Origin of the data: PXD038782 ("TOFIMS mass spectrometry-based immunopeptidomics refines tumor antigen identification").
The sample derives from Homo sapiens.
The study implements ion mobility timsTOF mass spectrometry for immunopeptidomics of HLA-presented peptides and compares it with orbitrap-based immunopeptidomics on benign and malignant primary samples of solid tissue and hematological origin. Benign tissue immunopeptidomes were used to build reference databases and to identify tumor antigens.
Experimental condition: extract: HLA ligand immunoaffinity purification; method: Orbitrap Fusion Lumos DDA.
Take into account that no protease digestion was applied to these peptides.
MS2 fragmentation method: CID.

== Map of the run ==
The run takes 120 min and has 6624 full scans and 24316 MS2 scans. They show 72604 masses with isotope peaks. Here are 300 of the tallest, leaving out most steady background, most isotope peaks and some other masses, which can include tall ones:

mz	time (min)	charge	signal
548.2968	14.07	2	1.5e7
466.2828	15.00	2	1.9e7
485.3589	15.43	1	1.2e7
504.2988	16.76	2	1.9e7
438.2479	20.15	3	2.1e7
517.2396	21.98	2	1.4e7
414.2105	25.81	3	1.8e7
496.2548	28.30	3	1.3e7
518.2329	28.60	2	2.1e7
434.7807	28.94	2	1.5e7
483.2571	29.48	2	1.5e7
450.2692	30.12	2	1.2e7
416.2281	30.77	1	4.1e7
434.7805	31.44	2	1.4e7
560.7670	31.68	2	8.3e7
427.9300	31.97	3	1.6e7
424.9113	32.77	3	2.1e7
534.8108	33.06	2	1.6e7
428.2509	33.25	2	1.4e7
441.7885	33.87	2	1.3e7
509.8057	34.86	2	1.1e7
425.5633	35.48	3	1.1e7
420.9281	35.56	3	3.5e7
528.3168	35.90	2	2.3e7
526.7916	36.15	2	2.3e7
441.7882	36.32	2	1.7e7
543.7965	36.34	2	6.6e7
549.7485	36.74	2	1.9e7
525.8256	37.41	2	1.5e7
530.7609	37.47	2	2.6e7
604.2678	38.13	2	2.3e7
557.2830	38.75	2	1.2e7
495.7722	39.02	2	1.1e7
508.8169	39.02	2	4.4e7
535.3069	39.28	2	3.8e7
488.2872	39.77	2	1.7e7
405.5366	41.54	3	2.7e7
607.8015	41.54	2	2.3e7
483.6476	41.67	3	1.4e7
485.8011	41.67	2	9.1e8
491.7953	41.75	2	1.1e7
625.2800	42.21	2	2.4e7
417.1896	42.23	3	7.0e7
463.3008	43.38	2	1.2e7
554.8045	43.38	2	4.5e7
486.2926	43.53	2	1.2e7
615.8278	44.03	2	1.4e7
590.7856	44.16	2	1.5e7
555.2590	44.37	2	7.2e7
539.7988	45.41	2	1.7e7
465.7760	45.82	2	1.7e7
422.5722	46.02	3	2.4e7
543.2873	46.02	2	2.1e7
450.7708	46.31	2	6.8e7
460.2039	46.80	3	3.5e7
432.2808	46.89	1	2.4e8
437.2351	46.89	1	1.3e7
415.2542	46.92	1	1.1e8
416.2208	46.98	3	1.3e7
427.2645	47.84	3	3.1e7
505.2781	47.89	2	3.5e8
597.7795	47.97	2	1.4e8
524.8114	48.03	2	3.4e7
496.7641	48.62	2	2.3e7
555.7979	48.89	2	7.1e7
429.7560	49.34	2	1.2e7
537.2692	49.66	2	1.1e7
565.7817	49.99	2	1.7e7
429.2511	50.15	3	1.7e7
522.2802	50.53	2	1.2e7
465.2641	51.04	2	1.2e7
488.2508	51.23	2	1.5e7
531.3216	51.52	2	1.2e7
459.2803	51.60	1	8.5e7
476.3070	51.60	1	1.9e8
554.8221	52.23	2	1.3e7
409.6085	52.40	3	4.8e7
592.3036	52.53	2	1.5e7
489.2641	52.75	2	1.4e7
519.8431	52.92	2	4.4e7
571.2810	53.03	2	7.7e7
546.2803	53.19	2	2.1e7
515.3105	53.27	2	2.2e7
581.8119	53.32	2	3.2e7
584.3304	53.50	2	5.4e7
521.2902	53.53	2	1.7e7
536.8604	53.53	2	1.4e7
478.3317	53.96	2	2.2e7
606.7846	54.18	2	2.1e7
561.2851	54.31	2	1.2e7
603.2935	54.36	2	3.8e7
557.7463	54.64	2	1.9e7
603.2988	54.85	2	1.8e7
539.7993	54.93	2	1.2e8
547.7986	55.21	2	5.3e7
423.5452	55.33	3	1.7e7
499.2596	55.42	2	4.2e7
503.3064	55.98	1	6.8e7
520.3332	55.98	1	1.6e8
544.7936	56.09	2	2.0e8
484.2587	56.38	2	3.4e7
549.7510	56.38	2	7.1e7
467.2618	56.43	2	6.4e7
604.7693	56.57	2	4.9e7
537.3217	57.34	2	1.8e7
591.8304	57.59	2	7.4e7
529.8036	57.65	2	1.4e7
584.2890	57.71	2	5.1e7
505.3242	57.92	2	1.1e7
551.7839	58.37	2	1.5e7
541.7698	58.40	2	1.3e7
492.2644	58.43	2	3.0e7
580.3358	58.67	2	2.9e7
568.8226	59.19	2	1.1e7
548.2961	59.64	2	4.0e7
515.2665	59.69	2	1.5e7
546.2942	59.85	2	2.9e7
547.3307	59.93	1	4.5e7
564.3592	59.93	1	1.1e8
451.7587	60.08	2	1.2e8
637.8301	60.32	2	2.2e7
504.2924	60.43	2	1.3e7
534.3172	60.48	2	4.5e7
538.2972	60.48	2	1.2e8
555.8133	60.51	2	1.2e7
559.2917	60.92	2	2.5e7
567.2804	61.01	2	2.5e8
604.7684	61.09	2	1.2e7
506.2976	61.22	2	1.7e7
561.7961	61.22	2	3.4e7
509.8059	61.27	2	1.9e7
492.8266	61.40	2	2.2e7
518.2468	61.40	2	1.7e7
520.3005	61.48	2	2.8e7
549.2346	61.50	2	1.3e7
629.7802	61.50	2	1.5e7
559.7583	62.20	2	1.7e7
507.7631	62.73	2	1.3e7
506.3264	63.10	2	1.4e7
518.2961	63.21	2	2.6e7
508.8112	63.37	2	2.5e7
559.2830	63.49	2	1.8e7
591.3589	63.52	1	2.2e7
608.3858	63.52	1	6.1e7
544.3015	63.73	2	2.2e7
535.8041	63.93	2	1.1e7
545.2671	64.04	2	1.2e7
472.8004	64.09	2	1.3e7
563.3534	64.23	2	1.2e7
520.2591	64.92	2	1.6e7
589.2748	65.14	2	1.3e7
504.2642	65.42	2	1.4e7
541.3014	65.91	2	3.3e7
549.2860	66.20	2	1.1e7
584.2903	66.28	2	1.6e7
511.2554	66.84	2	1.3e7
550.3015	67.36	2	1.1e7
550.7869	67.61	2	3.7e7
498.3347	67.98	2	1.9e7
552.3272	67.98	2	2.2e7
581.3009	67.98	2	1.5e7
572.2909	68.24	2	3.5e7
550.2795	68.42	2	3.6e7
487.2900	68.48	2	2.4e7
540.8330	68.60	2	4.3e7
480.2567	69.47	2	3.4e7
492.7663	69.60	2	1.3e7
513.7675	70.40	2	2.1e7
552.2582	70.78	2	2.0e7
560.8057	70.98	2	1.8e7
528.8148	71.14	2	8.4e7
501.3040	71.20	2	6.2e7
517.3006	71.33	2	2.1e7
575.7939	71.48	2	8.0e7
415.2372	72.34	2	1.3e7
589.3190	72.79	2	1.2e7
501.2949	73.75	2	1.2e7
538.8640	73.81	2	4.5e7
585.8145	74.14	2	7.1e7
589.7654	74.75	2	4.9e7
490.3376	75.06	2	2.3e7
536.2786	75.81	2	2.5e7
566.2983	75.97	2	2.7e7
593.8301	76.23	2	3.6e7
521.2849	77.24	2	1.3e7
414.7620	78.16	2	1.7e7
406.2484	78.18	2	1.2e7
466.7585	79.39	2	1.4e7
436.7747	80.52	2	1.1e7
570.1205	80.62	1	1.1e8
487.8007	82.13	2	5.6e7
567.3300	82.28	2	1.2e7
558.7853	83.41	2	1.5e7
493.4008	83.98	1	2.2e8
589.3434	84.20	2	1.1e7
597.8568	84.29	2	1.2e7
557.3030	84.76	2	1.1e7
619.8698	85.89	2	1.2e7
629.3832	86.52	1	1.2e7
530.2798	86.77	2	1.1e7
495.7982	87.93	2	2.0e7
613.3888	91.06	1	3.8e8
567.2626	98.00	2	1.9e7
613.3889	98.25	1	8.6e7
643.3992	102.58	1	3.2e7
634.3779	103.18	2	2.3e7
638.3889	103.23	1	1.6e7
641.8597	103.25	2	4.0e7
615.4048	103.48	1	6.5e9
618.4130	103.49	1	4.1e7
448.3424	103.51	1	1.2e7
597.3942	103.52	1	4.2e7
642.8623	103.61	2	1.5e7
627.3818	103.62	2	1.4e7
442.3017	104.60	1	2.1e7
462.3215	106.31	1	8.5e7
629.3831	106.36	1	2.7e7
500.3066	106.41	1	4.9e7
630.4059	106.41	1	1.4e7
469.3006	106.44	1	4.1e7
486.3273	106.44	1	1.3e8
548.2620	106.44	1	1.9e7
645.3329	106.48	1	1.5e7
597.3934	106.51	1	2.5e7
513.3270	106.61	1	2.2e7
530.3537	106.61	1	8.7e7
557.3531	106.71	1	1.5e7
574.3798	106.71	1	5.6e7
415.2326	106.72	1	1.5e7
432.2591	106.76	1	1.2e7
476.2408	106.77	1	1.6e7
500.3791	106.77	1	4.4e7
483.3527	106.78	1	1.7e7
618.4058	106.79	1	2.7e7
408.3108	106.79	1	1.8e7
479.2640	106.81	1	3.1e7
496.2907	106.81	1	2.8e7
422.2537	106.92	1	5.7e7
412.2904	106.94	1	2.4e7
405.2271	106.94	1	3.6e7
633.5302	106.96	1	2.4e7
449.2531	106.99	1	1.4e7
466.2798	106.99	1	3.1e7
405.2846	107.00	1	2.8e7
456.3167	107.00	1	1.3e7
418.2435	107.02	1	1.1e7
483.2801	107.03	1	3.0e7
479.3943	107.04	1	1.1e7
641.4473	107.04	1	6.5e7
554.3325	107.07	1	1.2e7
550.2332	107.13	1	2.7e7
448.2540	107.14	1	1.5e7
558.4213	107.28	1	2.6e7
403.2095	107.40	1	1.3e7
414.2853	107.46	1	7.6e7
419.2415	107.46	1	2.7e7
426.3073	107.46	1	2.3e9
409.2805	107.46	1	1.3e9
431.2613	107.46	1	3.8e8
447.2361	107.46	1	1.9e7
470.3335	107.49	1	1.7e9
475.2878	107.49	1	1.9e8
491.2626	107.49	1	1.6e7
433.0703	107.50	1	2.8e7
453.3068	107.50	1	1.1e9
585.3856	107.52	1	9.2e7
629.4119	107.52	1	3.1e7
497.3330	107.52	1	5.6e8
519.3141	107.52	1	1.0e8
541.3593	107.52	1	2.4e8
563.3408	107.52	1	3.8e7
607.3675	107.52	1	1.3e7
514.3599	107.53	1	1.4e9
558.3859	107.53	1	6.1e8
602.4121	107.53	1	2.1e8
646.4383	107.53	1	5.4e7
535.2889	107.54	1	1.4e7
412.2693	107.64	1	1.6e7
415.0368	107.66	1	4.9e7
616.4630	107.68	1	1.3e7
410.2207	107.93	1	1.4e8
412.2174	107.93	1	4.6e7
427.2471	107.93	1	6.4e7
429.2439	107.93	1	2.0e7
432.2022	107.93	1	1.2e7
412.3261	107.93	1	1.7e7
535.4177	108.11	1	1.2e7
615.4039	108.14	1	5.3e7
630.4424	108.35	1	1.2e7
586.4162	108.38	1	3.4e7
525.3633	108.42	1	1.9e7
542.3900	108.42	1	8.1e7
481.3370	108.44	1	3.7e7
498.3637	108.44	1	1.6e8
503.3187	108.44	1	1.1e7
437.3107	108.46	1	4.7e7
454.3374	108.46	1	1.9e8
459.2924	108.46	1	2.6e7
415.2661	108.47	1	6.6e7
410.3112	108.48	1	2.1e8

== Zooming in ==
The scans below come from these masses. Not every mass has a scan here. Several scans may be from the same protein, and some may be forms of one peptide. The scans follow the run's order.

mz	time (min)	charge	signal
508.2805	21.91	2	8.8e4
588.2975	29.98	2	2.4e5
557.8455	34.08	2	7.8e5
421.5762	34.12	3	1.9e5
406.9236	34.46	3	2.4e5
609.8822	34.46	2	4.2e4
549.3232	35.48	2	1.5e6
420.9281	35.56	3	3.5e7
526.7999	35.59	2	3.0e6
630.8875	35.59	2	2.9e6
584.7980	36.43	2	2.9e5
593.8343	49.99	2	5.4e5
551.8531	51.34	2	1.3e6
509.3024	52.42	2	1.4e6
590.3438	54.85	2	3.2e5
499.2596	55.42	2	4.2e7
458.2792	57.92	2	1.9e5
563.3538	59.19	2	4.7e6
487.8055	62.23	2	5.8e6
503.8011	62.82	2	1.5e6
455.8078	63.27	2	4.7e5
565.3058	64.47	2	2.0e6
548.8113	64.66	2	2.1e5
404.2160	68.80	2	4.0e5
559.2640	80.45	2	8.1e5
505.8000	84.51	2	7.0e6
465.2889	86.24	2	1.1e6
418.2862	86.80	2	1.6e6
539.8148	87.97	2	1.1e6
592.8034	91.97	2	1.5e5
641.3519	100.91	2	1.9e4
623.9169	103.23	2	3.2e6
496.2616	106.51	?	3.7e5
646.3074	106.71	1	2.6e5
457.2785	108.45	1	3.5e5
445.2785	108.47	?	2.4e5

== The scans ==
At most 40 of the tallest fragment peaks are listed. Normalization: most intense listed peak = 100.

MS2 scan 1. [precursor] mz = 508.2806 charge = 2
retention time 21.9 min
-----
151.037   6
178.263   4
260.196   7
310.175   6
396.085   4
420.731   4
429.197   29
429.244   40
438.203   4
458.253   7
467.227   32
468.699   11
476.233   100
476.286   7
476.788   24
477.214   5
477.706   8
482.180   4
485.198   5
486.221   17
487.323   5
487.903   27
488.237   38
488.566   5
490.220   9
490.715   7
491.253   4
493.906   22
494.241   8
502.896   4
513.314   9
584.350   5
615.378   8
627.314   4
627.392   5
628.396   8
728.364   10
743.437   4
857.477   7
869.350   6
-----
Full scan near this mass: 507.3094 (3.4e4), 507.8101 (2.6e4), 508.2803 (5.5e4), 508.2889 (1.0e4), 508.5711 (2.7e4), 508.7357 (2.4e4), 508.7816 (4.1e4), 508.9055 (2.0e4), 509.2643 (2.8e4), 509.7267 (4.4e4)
Peak labels:
y2	260.196
y4	487.323
y5	615.378
y6	743.437
y7	857.477
y7++	429.244
y7-NH3++	420.731
Candidate: SANQQNILK - probable, 90%

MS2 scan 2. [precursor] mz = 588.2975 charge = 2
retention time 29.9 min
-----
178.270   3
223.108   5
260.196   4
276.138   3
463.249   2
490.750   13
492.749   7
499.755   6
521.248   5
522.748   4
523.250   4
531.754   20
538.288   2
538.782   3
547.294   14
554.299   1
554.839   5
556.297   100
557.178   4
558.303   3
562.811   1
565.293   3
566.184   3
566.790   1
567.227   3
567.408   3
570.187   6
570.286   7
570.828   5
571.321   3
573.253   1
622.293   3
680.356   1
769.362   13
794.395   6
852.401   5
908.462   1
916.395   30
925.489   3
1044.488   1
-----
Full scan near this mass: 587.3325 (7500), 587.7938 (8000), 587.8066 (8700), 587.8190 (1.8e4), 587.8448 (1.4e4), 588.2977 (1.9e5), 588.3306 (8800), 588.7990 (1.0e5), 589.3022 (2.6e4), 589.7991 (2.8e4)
Peak labels:
y2	260.196
y4	554.299
y7	925.489
y7++	463.249
b4	521.248
b5	622.293
b6	769.362
b7	916.395
b8	1044.488
b8++	522.748
y7-NH3	908.462
b7-CH4SO	852.401
a2	223.108
parent-CH4SO++	556.297
b8++ isotope	523.250
Candidate: SYNRTFM[+15.9949]KL - confident, 99%

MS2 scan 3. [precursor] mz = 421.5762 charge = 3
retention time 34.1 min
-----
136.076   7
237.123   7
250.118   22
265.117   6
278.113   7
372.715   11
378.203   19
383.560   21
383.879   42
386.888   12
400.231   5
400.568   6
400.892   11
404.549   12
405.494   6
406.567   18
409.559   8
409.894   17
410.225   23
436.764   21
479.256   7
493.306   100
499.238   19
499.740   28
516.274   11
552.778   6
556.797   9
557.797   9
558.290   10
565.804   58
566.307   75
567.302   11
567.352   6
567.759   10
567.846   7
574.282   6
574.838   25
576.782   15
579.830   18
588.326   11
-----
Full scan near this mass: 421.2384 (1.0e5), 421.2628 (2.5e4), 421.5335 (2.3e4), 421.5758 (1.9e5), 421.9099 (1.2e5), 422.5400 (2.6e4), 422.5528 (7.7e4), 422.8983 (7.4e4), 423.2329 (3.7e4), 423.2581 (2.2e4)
Peak labels:
y4	588.326
y5++	372.715
y6++	436.764
y7++	493.306
y8++	574.838
y8+++	383.560
b2	278.113
b8++	566.307
b7-H2O++	479.256
b8-NH3++	557.797
a2	250.118
immonium Y	136.076
Candidate: NYIKRNWRI - confident, 99%

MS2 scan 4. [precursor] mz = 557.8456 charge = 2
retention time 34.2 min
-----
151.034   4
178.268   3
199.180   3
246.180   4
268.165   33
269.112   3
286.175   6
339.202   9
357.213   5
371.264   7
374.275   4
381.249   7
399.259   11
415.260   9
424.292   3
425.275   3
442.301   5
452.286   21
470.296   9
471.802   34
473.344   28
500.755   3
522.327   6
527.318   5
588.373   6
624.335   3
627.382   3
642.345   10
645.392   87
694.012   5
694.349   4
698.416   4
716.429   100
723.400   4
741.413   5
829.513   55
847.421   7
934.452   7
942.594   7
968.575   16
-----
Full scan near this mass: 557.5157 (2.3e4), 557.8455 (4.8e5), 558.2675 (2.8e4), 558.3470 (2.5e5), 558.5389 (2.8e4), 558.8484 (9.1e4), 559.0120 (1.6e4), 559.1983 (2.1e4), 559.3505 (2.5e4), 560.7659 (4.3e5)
Peak labels:
y2	246.180
y3	374.275
y4	473.344
y5	588.373
y6	645.392
y7	716.429
y8	829.513
y8++	415.260
y9	942.594
y9++	471.802
y10++	522.327
b3	286.175
b4	399.259
b5	470.296
b6	527.318
b7	642.345
b8	741.413
b10	968.575
y6-H2O	627.382
y7-H2O	698.416
b3-H2O	268.165
b4-H2O	381.249
b5-H2O	452.286
b7-H2O	624.335
b8-H2O	723.400
a4	371.264
a5	442.301
Candidate: ATILAGDVKVK - confident, 99%

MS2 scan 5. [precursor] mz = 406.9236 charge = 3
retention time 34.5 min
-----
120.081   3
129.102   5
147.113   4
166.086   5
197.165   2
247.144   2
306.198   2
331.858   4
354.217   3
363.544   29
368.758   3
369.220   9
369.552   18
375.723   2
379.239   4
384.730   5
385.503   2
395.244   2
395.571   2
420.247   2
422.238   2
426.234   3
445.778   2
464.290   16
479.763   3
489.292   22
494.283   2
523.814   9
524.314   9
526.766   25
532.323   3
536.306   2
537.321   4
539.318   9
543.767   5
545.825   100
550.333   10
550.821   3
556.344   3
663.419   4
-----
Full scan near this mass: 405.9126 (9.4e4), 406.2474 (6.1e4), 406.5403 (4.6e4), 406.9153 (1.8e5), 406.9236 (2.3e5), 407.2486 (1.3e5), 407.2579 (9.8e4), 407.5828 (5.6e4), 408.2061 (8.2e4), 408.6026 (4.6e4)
Peak labels:
y1	147.113
y3	422.238
y4	550.333
y5	663.419
y7++	445.778
y8++	489.292
b5	556.344
y1-H2O	129.102
y4-H2O	532.323
y9-NH3++	537.321
b4-NH3	426.234
b5-NH3	539.318
immonium F	120.081
Candidate: KISNIIKQFK - confident, 99%

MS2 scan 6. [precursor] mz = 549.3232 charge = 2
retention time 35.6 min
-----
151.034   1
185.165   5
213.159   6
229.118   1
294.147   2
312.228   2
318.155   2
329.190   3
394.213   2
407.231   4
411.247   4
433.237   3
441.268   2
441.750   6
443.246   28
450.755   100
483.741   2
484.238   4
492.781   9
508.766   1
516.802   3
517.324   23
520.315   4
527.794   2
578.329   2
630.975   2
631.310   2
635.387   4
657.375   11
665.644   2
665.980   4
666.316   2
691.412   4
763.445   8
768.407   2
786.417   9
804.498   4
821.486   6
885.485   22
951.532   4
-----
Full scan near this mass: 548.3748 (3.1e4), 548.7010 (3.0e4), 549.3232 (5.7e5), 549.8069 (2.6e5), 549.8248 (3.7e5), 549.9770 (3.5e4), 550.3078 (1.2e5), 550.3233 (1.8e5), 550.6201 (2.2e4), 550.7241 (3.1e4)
Peak labels:
y2	294.147
y3	407.231
y4	520.315
y5	657.375
y5++	329.190
y6	786.417
y7	885.485
y7++	443.246
y8++	492.781
b2	213.159
b3	312.228
b4	441.268
b5	578.329
b6	691.412
b7	804.498
b8	951.532
y6-H2O	768.407
y7-CH4SO	821.486
y7-CH4SO++	411.247
a2	185.165
parent-CH4SO++	517.324
int. VE	229.118
Candidate: IVVEHIIM[+15.9949]K - confident, 99%

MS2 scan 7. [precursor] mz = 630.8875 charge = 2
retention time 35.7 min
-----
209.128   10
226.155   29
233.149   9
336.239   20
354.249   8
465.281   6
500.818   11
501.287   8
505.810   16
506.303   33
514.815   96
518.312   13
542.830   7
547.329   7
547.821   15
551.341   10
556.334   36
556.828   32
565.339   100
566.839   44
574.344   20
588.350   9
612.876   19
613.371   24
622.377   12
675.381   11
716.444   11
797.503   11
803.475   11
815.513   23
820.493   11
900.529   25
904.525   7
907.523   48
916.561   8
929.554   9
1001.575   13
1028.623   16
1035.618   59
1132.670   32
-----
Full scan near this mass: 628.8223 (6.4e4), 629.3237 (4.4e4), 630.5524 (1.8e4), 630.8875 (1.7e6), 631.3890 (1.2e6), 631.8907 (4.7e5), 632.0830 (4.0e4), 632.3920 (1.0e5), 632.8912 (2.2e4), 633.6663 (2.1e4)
Peak labels:
y2	233.149
y7	820.493
y8	907.523
y9	1035.618
y9++	518.312
y10	1132.670
y10++	566.839
b2	226.155
b3	354.249
b5	588.350
b6	716.444
b7	815.513
b8	929.554
b8++	465.281
b9	1028.623
b9++	514.815
b10++	565.339
b2-NH3	209.128
b3-H2O	336.239
b7-H2O	797.503
b9-H2O++	505.810
b9-NH3++	506.303
b10-H2O++	556.334
b10-NH3++	556.828
parent-NH3++	622.377
Candidate: KPKSFKVNVTL - confident, 99%

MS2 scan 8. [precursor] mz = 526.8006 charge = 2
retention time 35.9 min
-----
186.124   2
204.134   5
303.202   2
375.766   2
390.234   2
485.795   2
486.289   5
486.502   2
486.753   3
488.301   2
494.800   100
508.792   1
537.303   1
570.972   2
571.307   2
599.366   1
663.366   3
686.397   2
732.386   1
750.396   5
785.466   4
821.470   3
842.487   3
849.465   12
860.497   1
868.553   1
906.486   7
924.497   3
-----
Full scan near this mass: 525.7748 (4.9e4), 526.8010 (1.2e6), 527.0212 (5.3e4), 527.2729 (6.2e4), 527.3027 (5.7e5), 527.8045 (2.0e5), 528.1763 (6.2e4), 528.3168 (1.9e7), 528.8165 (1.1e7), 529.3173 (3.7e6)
Peak labels:
y2	204.134
y3	303.202
y4	390.234
y5	537.303
b5	663.366
b6	750.396
b7	849.465
b8	906.486
y2-H2O	186.124
b5-CH4SO	599.366
b6-CH4SO	686.397
b6-H2O	732.386
b7-CH4SO	785.466
b8-CH4SO	842.487
a7	821.470
parent-CH4SO++	494.800
Candidate: RVM[+15.9949]IFSVGK - confident, 99%

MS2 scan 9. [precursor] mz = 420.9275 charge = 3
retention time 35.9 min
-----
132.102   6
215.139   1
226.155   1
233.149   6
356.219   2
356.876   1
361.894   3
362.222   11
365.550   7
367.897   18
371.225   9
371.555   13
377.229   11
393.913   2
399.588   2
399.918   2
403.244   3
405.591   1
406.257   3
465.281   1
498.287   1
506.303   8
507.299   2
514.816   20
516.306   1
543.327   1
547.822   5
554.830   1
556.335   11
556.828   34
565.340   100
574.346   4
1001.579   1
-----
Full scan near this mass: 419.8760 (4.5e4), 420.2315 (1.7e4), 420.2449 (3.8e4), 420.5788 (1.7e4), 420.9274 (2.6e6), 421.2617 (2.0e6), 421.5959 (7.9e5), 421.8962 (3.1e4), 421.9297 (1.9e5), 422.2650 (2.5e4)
Same neutral mass as scan 7, in a different charge state and at about the same time. Recurring here: scan 7's b2, b8++, b9++, b10++ and y2.
Peak labels:
y1	132.102
y2	233.149
b2	226.155
b8++	465.281
b9++	514.816
b10++	565.340
y2-H2O	215.139
b9-NH3++	506.303
b10-H2O++	556.335
b10-NH3++	556.828
Candidate: KPKSFKVNVTL - probable, 90%

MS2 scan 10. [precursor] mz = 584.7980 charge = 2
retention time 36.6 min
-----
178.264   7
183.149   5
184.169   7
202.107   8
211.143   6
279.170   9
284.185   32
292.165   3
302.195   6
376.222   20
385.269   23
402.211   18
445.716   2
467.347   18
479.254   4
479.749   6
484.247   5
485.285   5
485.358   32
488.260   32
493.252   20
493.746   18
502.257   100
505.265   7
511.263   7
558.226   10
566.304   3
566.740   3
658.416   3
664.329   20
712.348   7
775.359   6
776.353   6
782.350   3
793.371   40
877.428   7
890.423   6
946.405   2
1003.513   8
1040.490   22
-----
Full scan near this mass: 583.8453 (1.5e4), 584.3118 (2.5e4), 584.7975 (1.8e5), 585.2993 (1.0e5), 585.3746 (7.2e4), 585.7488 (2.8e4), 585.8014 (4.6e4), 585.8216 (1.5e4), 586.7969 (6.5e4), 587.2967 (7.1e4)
Peak labels:
y2	279.170
y3	376.222
y4	505.265
y7	877.428
y8	1040.490
b2	292.165
b5	664.329
b6	793.371
b7	890.423
b7++	445.716
b8	1003.513
b8++	502.257
b6-H2O	775.359
b8-H2O++	493.252
b8-NH3++	493.746
int. PL-CO	183.149
int. PL	211.143
Candidate: KYKEDEPLF - confident, 99%

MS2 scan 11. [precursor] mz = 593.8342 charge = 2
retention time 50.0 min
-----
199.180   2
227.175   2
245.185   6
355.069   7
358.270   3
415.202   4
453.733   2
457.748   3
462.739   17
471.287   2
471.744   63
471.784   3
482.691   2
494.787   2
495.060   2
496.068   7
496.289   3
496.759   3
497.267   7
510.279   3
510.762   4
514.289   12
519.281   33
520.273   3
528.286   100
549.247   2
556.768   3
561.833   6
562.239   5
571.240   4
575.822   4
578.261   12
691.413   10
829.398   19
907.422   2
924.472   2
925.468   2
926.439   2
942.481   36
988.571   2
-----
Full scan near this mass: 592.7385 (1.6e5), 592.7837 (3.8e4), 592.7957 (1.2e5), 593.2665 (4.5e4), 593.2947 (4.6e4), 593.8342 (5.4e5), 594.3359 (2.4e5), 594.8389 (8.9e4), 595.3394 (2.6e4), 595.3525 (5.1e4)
Peak labels:
y2	245.185
y3	358.270
b8	829.398
b8++	415.202
b9	942.481
b9++	471.744
b10++	528.286
y2-H2O	227.175
b9-H2O	924.472
b9-H2O++	462.739
b10-H2O++	519.281
parent-CH4SO++	561.833
b9-H2O isotope	925.468
Candidate: M[+15.9949]PRNGTGVLIL - probable, 90%

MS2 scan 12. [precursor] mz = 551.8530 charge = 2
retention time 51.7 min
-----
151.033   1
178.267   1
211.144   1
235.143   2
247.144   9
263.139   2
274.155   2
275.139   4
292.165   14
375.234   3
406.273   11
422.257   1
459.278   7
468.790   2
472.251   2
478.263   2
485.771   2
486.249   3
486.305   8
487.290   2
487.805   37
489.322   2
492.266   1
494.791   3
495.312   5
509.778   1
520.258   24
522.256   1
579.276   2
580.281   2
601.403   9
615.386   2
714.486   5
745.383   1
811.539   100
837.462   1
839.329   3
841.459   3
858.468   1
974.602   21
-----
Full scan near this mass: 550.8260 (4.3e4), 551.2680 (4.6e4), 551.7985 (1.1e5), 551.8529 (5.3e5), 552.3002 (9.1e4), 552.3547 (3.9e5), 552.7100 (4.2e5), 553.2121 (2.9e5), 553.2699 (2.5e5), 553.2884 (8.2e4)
Peak labels:
y3	375.234
y5	601.403
y6	714.486
y7	811.539
y7++	406.273
y8	974.602
y8++	487.805
b2	292.165
b5	615.386
b8++	486.305
b2-H2O	274.155
b2-NH3	275.139
int. PL	211.144
int. YPLL	487.290
Candidate: KYPLLISRI - confident, 99%

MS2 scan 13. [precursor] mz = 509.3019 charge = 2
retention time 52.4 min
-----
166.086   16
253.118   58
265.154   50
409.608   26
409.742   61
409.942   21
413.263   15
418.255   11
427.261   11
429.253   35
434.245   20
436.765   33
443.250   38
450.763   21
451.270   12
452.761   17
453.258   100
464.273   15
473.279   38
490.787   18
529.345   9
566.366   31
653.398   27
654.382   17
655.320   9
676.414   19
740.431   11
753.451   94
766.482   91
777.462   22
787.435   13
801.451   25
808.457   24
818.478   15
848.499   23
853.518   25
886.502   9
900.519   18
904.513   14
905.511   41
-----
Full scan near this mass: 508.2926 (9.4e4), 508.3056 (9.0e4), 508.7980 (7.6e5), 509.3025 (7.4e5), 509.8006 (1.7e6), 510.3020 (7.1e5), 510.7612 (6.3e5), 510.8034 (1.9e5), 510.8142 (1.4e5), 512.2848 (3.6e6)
Peak labels:
y2	265.154
y8	904.513
y8++	452.761
b6	654.382
b7	753.451
b8	900.519
b8++	450.763
y8-H2O	886.502
Candidate: IPKDTVVFV - confident, 99%
Looks chimeric with: IPKQVSISF, 2+, precursor 509.80. Ions: y1 166.086, y2 253.118, b5 566.366, b6 653.398, b7 766.482, y7 808.457, b8 853.518, y8 905.511

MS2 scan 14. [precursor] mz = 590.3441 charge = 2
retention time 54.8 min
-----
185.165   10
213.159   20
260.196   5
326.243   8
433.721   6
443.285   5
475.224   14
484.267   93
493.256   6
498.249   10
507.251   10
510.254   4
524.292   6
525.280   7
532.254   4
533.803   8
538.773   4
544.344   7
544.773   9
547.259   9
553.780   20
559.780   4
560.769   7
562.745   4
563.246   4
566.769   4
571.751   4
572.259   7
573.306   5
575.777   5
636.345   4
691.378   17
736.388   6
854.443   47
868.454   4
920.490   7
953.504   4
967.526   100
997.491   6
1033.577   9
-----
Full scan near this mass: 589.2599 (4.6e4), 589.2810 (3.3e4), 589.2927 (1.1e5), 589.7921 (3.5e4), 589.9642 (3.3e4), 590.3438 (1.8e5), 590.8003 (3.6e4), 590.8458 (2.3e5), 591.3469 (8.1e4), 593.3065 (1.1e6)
Peak labels:
y2	260.196
y5	544.344
y6	691.378
y7	854.443
y8	967.526
y8++	484.267
y9++	533.803
b2	213.159
b3	326.243
b5	636.345
b8	920.490
b9	1033.577
a2	185.165
Candidate: IVLYM[+15.9949]NGILK - confident, 99%

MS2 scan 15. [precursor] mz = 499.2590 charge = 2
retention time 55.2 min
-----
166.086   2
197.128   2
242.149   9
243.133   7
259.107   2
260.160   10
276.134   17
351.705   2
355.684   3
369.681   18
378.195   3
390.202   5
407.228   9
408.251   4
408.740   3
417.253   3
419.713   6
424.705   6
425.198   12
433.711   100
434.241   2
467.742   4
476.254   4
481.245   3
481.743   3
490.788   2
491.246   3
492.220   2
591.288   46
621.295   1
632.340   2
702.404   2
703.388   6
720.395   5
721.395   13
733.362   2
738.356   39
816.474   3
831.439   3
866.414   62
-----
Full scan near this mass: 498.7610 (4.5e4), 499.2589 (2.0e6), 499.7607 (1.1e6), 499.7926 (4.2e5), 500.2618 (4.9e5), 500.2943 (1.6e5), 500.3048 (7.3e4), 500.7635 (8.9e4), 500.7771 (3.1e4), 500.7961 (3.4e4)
Peak labels:
y2	260.160
y3	407.228
b4	492.220
b5	591.288
b6	738.356
b6++	369.681
b7	866.414
b7++	433.711
y2-H2O	242.149
y2-NH3	243.133
y3-NH3	390.202
b7-H2O++	424.705
b7-NH3++	425.198
int. FQ	276.134
Candidate: RYGDVFQI - confident, 99%

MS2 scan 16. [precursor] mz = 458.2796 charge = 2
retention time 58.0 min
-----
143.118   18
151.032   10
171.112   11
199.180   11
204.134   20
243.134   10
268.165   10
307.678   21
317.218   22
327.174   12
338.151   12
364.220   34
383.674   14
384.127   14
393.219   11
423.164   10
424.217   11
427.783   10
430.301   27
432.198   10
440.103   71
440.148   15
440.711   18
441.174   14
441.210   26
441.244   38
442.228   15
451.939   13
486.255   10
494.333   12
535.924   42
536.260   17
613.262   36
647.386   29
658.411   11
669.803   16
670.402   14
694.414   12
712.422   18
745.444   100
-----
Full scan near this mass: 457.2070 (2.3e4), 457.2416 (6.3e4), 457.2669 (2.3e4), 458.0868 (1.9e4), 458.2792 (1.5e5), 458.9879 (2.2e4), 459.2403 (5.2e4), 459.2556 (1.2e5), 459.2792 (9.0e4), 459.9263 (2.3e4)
Peak labels:
y2	204.134
y3	317.218
y4	430.301
y6	658.411
y7	745.444
b2	171.112
b5	486.255
b7	712.422
y7-H2O++	364.220
b7-H2O	694.414
a2	143.118
Candidate: GLSDIILGK - possible, 60%; alternatively AVSDLLKAV - unlikely, 25%
The fragments do not clearly separate these candidates.

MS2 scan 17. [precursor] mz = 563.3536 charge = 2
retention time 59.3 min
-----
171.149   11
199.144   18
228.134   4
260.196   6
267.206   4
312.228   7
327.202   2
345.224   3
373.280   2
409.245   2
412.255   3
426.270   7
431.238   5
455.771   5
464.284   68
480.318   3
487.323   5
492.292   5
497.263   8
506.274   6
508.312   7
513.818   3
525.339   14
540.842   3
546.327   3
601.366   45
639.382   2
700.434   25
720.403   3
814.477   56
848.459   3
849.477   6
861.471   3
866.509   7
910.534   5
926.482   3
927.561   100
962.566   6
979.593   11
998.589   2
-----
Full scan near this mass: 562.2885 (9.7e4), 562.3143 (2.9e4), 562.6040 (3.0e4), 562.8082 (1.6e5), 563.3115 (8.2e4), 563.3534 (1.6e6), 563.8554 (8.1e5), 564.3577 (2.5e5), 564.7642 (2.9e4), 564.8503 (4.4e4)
Peak labels:
y2	260.196
y3	373.280
y4	487.323
y5	601.366
y6	700.434
y7	814.477
y8	927.561
y8++	464.284
y9++	513.818
b2	199.144
b3	312.228
b4	426.270
b5	525.339
b6	639.382
b8	866.509
b9	979.593
y8-NH3	910.534
y8-NH3++	455.771
b4-NH3	409.245
b5-NH3	508.312
b8-NH3	849.477
b9-NH3	962.566
a2	171.149
int. IN	228.134
int. VIN	327.202
Candidate: VVINVNNILK - confident, 99%
Looks chimeric with: LYQEVFGRL, 2+, precursor 562.81. Ions: y3 345.224, y4 492.292, y6 720.403, y7 848.459

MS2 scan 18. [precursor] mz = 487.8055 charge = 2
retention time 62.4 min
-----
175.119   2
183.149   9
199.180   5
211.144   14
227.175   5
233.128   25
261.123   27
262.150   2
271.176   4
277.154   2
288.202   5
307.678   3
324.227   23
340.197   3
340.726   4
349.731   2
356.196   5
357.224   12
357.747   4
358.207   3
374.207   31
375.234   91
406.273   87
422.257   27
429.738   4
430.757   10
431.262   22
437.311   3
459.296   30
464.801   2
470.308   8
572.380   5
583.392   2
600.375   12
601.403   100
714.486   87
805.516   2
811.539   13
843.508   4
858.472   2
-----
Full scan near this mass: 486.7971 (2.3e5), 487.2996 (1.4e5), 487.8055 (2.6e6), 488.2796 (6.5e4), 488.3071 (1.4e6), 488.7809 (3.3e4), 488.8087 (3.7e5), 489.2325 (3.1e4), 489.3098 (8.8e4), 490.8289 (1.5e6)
Against scan 12, this peptide measures about 128.09 Da lighter. Recurring here: scan 12's y3, y5, y6, y7 and y7++. Shifted by that mass, divided by the ion's charge: scan 12's b8++ to 422.257 (b7++ here).
Peak labels:
y2	288.202
y3	375.234
y5	601.403
y6	714.486
y6++	357.747
y7	811.539
y7++	406.273
b2	261.123
b3	374.207
b5	600.375
b7	843.508
b7++	422.257
y2-NH3	271.176
y3-H2O	357.224
y3-NH3	358.207
y4-H2O	470.308
y5-H2O	583.392
b3-H2O	356.196
a2	233.128
a5	572.380
int. PL-CO	183.149
int. LL-CO	199.180
int. PL	211.144
int. LL	227.175
int. PLL	324.227
int. PLLI	437.311
Candidate: YPLLISRI - probable, 95%

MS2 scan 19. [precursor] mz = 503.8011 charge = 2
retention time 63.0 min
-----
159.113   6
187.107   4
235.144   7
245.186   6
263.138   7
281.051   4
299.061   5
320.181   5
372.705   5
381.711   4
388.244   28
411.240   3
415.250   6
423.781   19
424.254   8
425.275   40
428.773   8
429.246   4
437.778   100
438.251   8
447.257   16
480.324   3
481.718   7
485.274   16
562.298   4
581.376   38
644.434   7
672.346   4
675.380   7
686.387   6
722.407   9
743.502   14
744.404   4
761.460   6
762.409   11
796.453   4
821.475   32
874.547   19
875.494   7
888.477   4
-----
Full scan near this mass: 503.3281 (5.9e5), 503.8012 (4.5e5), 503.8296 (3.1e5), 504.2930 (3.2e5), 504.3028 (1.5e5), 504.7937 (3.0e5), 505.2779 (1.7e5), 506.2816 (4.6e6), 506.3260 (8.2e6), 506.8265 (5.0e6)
Peak labels:
y2	245.186
y7	796.453
y8++	447.257
b5	562.298
b6	675.380
b7	762.409
b7++	381.711
b8	875.494
b8++	438.251
b7-H2O	744.404
b7-H2O++	372.705
b8-H2O++	429.246
Candidate: LPVDHISLI - likely, 70%; alternatively LPDHVSIIL - unlikely, 25%; alternatively LHPVIDSLI - unlikely, 5%
The fragments do not clearly separate these candidates.

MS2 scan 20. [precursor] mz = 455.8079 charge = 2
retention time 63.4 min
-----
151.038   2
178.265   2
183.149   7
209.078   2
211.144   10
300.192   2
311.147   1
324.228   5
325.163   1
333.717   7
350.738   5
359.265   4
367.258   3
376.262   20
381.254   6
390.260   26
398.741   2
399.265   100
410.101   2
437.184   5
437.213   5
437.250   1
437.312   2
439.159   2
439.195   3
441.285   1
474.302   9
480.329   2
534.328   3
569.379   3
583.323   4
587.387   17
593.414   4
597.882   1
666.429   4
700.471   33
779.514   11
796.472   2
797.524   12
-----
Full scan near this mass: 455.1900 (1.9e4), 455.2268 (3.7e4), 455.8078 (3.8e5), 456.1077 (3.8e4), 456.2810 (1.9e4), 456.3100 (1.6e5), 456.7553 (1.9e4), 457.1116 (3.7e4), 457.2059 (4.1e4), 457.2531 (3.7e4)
Peak labels:
y4	474.302
y5	587.387
y6	700.471
y6++	350.738
y7	797.524
y7++	399.265
b2	211.144
b3	324.228
b4	437.312
b5	593.414
b7	779.514
b7++	390.260
y3-H2O	300.192
y5-H2O	569.379
b7-H2O++	381.254
a2	183.149
int. PLLR	480.329
int. PLLRSV	666.429
Candidate: LPLLRSVL - confident, 98%

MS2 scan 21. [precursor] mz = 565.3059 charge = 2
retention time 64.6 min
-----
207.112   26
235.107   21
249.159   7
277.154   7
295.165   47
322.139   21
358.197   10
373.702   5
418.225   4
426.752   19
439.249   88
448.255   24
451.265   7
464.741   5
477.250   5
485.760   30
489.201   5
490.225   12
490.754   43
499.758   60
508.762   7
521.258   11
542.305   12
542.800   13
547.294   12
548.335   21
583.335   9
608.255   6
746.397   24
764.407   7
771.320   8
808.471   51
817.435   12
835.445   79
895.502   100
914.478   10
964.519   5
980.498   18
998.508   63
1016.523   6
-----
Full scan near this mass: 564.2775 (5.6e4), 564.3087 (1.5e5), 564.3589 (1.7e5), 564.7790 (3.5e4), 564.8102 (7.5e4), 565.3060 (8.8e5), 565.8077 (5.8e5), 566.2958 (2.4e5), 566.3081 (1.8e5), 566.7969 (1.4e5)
Peak labels:
y2	295.165
y6	808.471
y7	895.502
y7++	448.255
b2	235.107
b3	322.139
b7	835.445
b7++	418.225
b8	998.508
b8++	499.758
y2-H2O	277.154
y7-H2O++	439.249
b7-H2O	817.435
b8-H2O	980.498
b8-H2O++	490.754
a2	207.112
Candidate: AYSPRFLYI - confident, 99%
Looks chimeric with: EYTDVYPEI, 2+, precursor 564.76. Ions: y3 358.197, y4 521.258, b5 608.255, b6 771.320

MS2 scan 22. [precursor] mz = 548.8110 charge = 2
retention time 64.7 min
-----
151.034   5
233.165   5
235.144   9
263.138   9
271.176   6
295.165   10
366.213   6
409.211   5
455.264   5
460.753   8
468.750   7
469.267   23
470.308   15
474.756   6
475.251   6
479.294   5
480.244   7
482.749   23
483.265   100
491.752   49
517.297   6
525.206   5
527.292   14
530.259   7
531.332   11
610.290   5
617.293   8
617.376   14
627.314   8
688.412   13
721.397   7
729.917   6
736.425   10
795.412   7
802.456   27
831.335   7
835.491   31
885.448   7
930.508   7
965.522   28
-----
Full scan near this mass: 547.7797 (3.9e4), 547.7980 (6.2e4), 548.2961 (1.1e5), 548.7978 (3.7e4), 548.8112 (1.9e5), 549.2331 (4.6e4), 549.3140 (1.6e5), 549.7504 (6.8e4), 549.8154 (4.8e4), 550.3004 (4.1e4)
Peak labels:
y2	295.165
y3	409.211
y4	480.244
y5	627.314
b4	470.308
b5	617.376
b6	688.412
b7	802.456
b8	965.522
b8++	483.265
y5-NH3	610.290
Candidate: RSIIFANYI - confident, 99%

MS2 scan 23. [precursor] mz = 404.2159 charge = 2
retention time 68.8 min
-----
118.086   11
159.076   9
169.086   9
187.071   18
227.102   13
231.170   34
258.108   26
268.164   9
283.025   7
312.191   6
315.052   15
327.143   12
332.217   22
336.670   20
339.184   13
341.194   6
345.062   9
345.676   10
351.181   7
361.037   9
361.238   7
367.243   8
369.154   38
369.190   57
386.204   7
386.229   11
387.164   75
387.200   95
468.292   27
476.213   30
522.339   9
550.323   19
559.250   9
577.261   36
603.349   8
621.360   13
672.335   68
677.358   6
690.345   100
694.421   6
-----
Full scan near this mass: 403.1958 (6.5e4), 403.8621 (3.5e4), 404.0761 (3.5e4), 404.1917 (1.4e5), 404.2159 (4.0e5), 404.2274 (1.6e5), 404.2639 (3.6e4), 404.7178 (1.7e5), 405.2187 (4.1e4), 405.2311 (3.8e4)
Peak labels:
y1	118.086
y2	231.170
y3	332.217
y5	550.323
y6	621.360
b2	187.071
b3	258.108
b5	476.213
b6	577.261
b7	690.345
y6-H2O	603.349
b4-H2O	387.164
b6-H2O	559.250
b7-H2O	672.335
a2	159.076
Candidate: DAAFATLV - confident, 99%

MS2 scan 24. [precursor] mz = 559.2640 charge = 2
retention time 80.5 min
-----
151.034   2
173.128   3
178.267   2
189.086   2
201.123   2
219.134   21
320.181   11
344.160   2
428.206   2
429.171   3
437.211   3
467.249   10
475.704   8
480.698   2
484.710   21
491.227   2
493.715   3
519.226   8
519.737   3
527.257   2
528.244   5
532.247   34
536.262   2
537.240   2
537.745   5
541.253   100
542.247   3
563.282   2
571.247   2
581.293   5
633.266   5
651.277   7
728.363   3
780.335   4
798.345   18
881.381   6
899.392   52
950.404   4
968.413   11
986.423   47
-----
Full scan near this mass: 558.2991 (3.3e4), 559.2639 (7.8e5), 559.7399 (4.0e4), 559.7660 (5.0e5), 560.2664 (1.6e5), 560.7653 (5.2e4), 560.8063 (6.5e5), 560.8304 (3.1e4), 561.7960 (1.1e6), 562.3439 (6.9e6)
Peak labels:
y2	219.134
y3	320.181
y4	467.249
y5	581.293
y6	728.363
b5	651.277
b6	798.345
b7	899.392
b8	986.423
y2-H2O	201.123
y5-H2O	563.282
b4-H2O	519.226
b5-H2O	633.266
b6-H2O	780.335
b7-H2O	881.381
b8-H2O	968.413
int. TS	189.086
Candidate: EPYFNFTSI - confident, 99%

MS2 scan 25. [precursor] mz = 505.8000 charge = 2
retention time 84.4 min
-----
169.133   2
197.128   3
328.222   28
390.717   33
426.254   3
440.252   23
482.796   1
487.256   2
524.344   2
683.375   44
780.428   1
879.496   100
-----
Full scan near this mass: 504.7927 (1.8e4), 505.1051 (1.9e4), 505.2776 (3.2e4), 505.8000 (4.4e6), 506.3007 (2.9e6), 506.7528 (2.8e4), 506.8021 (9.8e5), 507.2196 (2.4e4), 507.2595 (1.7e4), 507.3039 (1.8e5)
Peak labels:
y3	328.222
y5	524.344
b4	487.256
b6	683.375
b7	780.428
b8	879.496
int. PV-CO	169.133
int. PV	197.128
Candidate: LPFEPVPVI - confident, 99%

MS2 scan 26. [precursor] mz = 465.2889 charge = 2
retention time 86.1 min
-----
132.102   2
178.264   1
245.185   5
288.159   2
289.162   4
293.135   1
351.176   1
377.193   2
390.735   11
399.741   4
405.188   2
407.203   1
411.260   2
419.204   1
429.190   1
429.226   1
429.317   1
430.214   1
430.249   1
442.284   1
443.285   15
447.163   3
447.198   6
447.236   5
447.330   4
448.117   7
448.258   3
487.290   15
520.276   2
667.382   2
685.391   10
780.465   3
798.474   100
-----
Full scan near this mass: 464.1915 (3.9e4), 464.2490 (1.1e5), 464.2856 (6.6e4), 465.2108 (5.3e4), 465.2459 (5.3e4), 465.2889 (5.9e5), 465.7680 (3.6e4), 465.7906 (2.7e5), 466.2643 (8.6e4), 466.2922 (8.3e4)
Peak labels:
y1	132.102
y2	245.185
y4	443.285
b4	487.290
b6	685.391
b7	798.474
b6-H2O	667.382
b7-H2O	780.465
Candidate: IPYIPTLI - probable, 90%

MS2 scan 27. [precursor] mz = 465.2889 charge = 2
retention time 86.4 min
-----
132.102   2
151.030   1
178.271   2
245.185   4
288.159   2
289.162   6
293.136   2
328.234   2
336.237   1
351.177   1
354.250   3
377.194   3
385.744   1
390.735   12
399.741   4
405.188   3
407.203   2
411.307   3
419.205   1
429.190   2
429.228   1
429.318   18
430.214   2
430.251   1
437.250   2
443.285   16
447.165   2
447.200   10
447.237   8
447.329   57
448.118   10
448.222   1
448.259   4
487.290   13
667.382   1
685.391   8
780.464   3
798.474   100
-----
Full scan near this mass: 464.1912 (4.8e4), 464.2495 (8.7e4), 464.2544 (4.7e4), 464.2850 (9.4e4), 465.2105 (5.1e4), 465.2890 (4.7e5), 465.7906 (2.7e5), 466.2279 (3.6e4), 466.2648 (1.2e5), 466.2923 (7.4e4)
Same precursor as scan 26 and at about the same time. Recurring here: scan 26's b4, b6, b7, y1, y2 and y4.
Peak labels:
y1	132.102
y2	245.185
y4	443.285
b4	487.290
b6	685.391
b7	798.474
b6-H2O	667.382
b7-H2O	780.464
Candidate: IPYIPTLI - probable, 85%; alternatively other - unlikely, 15%

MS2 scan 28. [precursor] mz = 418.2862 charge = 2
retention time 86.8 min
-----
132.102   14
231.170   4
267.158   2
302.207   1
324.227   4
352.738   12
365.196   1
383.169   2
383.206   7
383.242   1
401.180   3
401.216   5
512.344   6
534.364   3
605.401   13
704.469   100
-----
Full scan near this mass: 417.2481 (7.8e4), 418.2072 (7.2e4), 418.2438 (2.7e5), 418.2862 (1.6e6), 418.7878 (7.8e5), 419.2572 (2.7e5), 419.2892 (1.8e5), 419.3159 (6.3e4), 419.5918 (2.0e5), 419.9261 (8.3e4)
Peak labels:
y1	132.102
y2	231.170
y3	302.207
y5	512.344
b3	324.227
b5	534.364
b6	605.401
b7	704.469
Candidate: IPIPLAVI - likely, 75%; alternatively IPLPLAVL - unlikely, 20%
The I/L forms fit the peaks equally well.

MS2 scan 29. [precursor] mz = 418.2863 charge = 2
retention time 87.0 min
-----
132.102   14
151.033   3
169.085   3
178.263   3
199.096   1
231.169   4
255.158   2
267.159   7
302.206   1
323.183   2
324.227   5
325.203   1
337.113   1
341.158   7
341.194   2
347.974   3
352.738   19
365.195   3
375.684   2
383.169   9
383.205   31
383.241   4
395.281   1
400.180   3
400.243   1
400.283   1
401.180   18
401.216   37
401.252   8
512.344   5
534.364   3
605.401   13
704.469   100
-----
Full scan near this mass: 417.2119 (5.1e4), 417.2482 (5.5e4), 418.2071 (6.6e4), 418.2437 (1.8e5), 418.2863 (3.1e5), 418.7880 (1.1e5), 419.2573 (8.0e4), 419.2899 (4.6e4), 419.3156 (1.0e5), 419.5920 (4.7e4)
Peak labels:
y1	132.102
y2	231.169
y3	302.206
y5	512.344
b3	324.227
b5	534.364
b6	605.401
b7	704.469
Candidate: IPIPLAVI - likely, 75%; alternatively IPLPLAVL - unlikely, 20%
The I/L forms fit the peaks equally well.

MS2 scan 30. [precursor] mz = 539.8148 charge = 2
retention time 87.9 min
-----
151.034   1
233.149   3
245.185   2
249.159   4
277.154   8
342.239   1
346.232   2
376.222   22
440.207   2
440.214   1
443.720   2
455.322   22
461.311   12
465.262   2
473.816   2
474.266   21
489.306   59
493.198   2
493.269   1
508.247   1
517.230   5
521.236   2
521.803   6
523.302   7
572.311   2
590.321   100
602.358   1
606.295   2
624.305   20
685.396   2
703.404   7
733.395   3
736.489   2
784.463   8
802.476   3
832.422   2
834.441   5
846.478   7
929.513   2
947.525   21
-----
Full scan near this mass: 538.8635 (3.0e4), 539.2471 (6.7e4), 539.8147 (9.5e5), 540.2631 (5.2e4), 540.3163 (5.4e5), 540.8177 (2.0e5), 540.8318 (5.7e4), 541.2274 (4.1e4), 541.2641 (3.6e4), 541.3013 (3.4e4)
Peak labels:
y2	233.149
y3	346.232
y4	493.269
y5	590.321
y6	703.404
y7	802.476
b2	277.154
b3	376.222
b4	489.306
b6	733.395
b7	846.478
b8	947.525
y5-H2O	572.311
y6-H2O	685.396
y7-H2O	784.463
b8-H2O	929.513
a2	249.159
a4	461.311
Candidate: IYVLPM[+15.9949]LTI - confident, 99%

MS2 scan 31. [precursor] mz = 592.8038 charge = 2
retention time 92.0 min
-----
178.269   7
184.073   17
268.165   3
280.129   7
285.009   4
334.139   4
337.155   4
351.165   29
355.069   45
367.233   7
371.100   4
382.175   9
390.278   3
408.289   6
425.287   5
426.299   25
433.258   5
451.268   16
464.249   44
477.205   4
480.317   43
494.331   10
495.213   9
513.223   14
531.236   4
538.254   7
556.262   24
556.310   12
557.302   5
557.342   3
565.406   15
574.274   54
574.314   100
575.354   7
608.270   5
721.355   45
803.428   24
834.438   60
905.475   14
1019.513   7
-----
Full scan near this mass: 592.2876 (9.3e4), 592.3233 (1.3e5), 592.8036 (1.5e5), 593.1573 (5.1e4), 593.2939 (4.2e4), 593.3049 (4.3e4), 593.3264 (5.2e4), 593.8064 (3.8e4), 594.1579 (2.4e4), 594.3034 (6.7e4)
Peak labels:
y2	280.129
y3	351.165
y4	464.249
y7	803.428
b3	382.175
b5	608.270
b6	721.355
b7	834.438
b8	905.475
b9	1019.513
y3-NH3	334.139
Candidate: AYFPELIANF - confident, 99%

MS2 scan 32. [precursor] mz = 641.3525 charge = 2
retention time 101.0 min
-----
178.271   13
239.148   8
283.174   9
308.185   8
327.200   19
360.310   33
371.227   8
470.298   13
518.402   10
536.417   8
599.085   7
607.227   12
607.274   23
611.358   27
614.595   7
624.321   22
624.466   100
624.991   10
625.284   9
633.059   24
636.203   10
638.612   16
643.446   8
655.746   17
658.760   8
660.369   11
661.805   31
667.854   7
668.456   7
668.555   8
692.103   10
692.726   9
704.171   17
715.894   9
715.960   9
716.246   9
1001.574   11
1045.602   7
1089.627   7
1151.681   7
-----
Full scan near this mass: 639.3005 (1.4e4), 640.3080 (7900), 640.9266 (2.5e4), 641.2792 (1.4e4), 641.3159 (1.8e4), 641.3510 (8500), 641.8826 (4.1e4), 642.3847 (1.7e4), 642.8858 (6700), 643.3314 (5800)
Peak labels: none made
Candidate: unidentified

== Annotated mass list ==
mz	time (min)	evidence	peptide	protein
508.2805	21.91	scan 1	SANQQNILK	TMEM33
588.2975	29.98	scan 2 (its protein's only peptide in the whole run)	SYNRTFM[+15.9949]KL	MAN1A1 (rests on one peptide)
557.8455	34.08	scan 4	ATILAGDVKVK	IRF2BP2 (or a close relative)
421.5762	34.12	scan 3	NYIKRNWRI	CSE1L
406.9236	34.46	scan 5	KISNIIKQFK	RRAGA (or a close relative)
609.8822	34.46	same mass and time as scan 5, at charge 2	KISNIIKQFK	RRAGA (or a close relative)
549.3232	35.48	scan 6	IVVEHIIM[+15.9949]K	TMEM33
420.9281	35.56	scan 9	KPKSFKVNVTL	CYP1B1
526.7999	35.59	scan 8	RVM[+15.9949]IFSVGK	CYP1B1
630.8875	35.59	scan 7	KPKSFKVNVTL	CYP1B1
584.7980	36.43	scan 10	KYKEDEPLF	AZIN1
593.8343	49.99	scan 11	M[+15.9949]PRNGTGVLIL	DDX18
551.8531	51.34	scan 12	KYPLLISRI	ARHGEF2
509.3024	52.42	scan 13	IPKDTVVFV	CYP1B1
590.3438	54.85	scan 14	IVLYM[+15.9949]NGILK	CD58
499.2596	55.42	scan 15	RYGDVFQI	CYP1B1
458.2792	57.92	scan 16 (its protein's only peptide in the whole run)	GLSDIILGK (uncertain)	EPS15L1, if the peptide is right (rests on one peptide)
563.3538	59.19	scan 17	VVINVNNILK	NUP133
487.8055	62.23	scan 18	YPLLISRI	ARHGEF2
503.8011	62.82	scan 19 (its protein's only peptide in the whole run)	LPVDHISLI (uncertain)	SLC1A5, if the peptide is right (rests on one peptide)
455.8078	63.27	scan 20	LPLLRSVL	TMEM33 (or a close relative)
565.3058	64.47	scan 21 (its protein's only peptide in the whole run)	AYSPRFLYI	MCCC2 (rests on one peptide)
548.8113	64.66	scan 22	RSIIFANYI	RRAGA (or a close relative)
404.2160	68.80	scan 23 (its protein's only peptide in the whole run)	DAAFATLV	NUP85 (rests on one peptide)
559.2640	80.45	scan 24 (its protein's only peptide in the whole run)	EPYFNFTSI	ACTR6 (rests on one peptide)
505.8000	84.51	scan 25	LPFEPVPVI	LARS1
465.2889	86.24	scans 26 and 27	IPYIPTLI	CSE1L
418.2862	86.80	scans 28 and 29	IPIPLAVI (I or L uncertain)	CD58 (or a close relative)
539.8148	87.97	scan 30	IYVLPM[+15.9949]LTI	LARS1
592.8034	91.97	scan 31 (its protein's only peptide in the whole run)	AYFPELIANF	SLC25A46 (rests on one peptide)
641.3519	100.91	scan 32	unknown	-
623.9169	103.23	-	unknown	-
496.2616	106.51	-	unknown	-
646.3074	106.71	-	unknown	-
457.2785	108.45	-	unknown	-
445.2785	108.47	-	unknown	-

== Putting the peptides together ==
- Scans 1, 6 and 20: 3 peptides of Transmembrane protein 33 (TMEM33, P57088). These scans cover residues 139-146, 150-158 and 213-221 of its 247 residues. 1 of the peptides could also come from a close relative.
- Scans 3, 26 and 27: 2 peptides of Exportin-2 (CSE1L, P55060). These scans cover residues 68-76 and 588-595 of its 971 residues.
- Scans 5 and 22: 2 peptides of Ras-related GTP-binding protein A (RRAGA, Q7L523). These scans cover residues 24-32 and 230-239 of its 313 residues. Each could also come from a close relative.
- Scans 7, 8, 9, 13 and 15: 4 peptides of Cytochrome P450 1B1 (CYP1B1, Q16678). These scans cover residues 80-87, 414-422, 459-467 and 512-522 of its 543 residues.
- Scans 12 and 18: 2 peptides of Rho guanine nucleotide exchange factor 2 (ARHGEF2, Q92974). These scans cover residues 393-401 of its 986 residues.
- Scans 14, 28 and 29: 2 peptides of Lymphocyte function-associated antigen 3 (CD58, P19256). These scans cover residues 219-226 and 230-239 of its 250 residues. 1 of the peptides could also come from a close relative.
- Scans 25 and 30: 2 peptides of Leucine--tRNA ligase, cytoplasmic (LARS1, Q9P2J5). These scans cover residues 372-380 and 424-432 of its 1176 residues.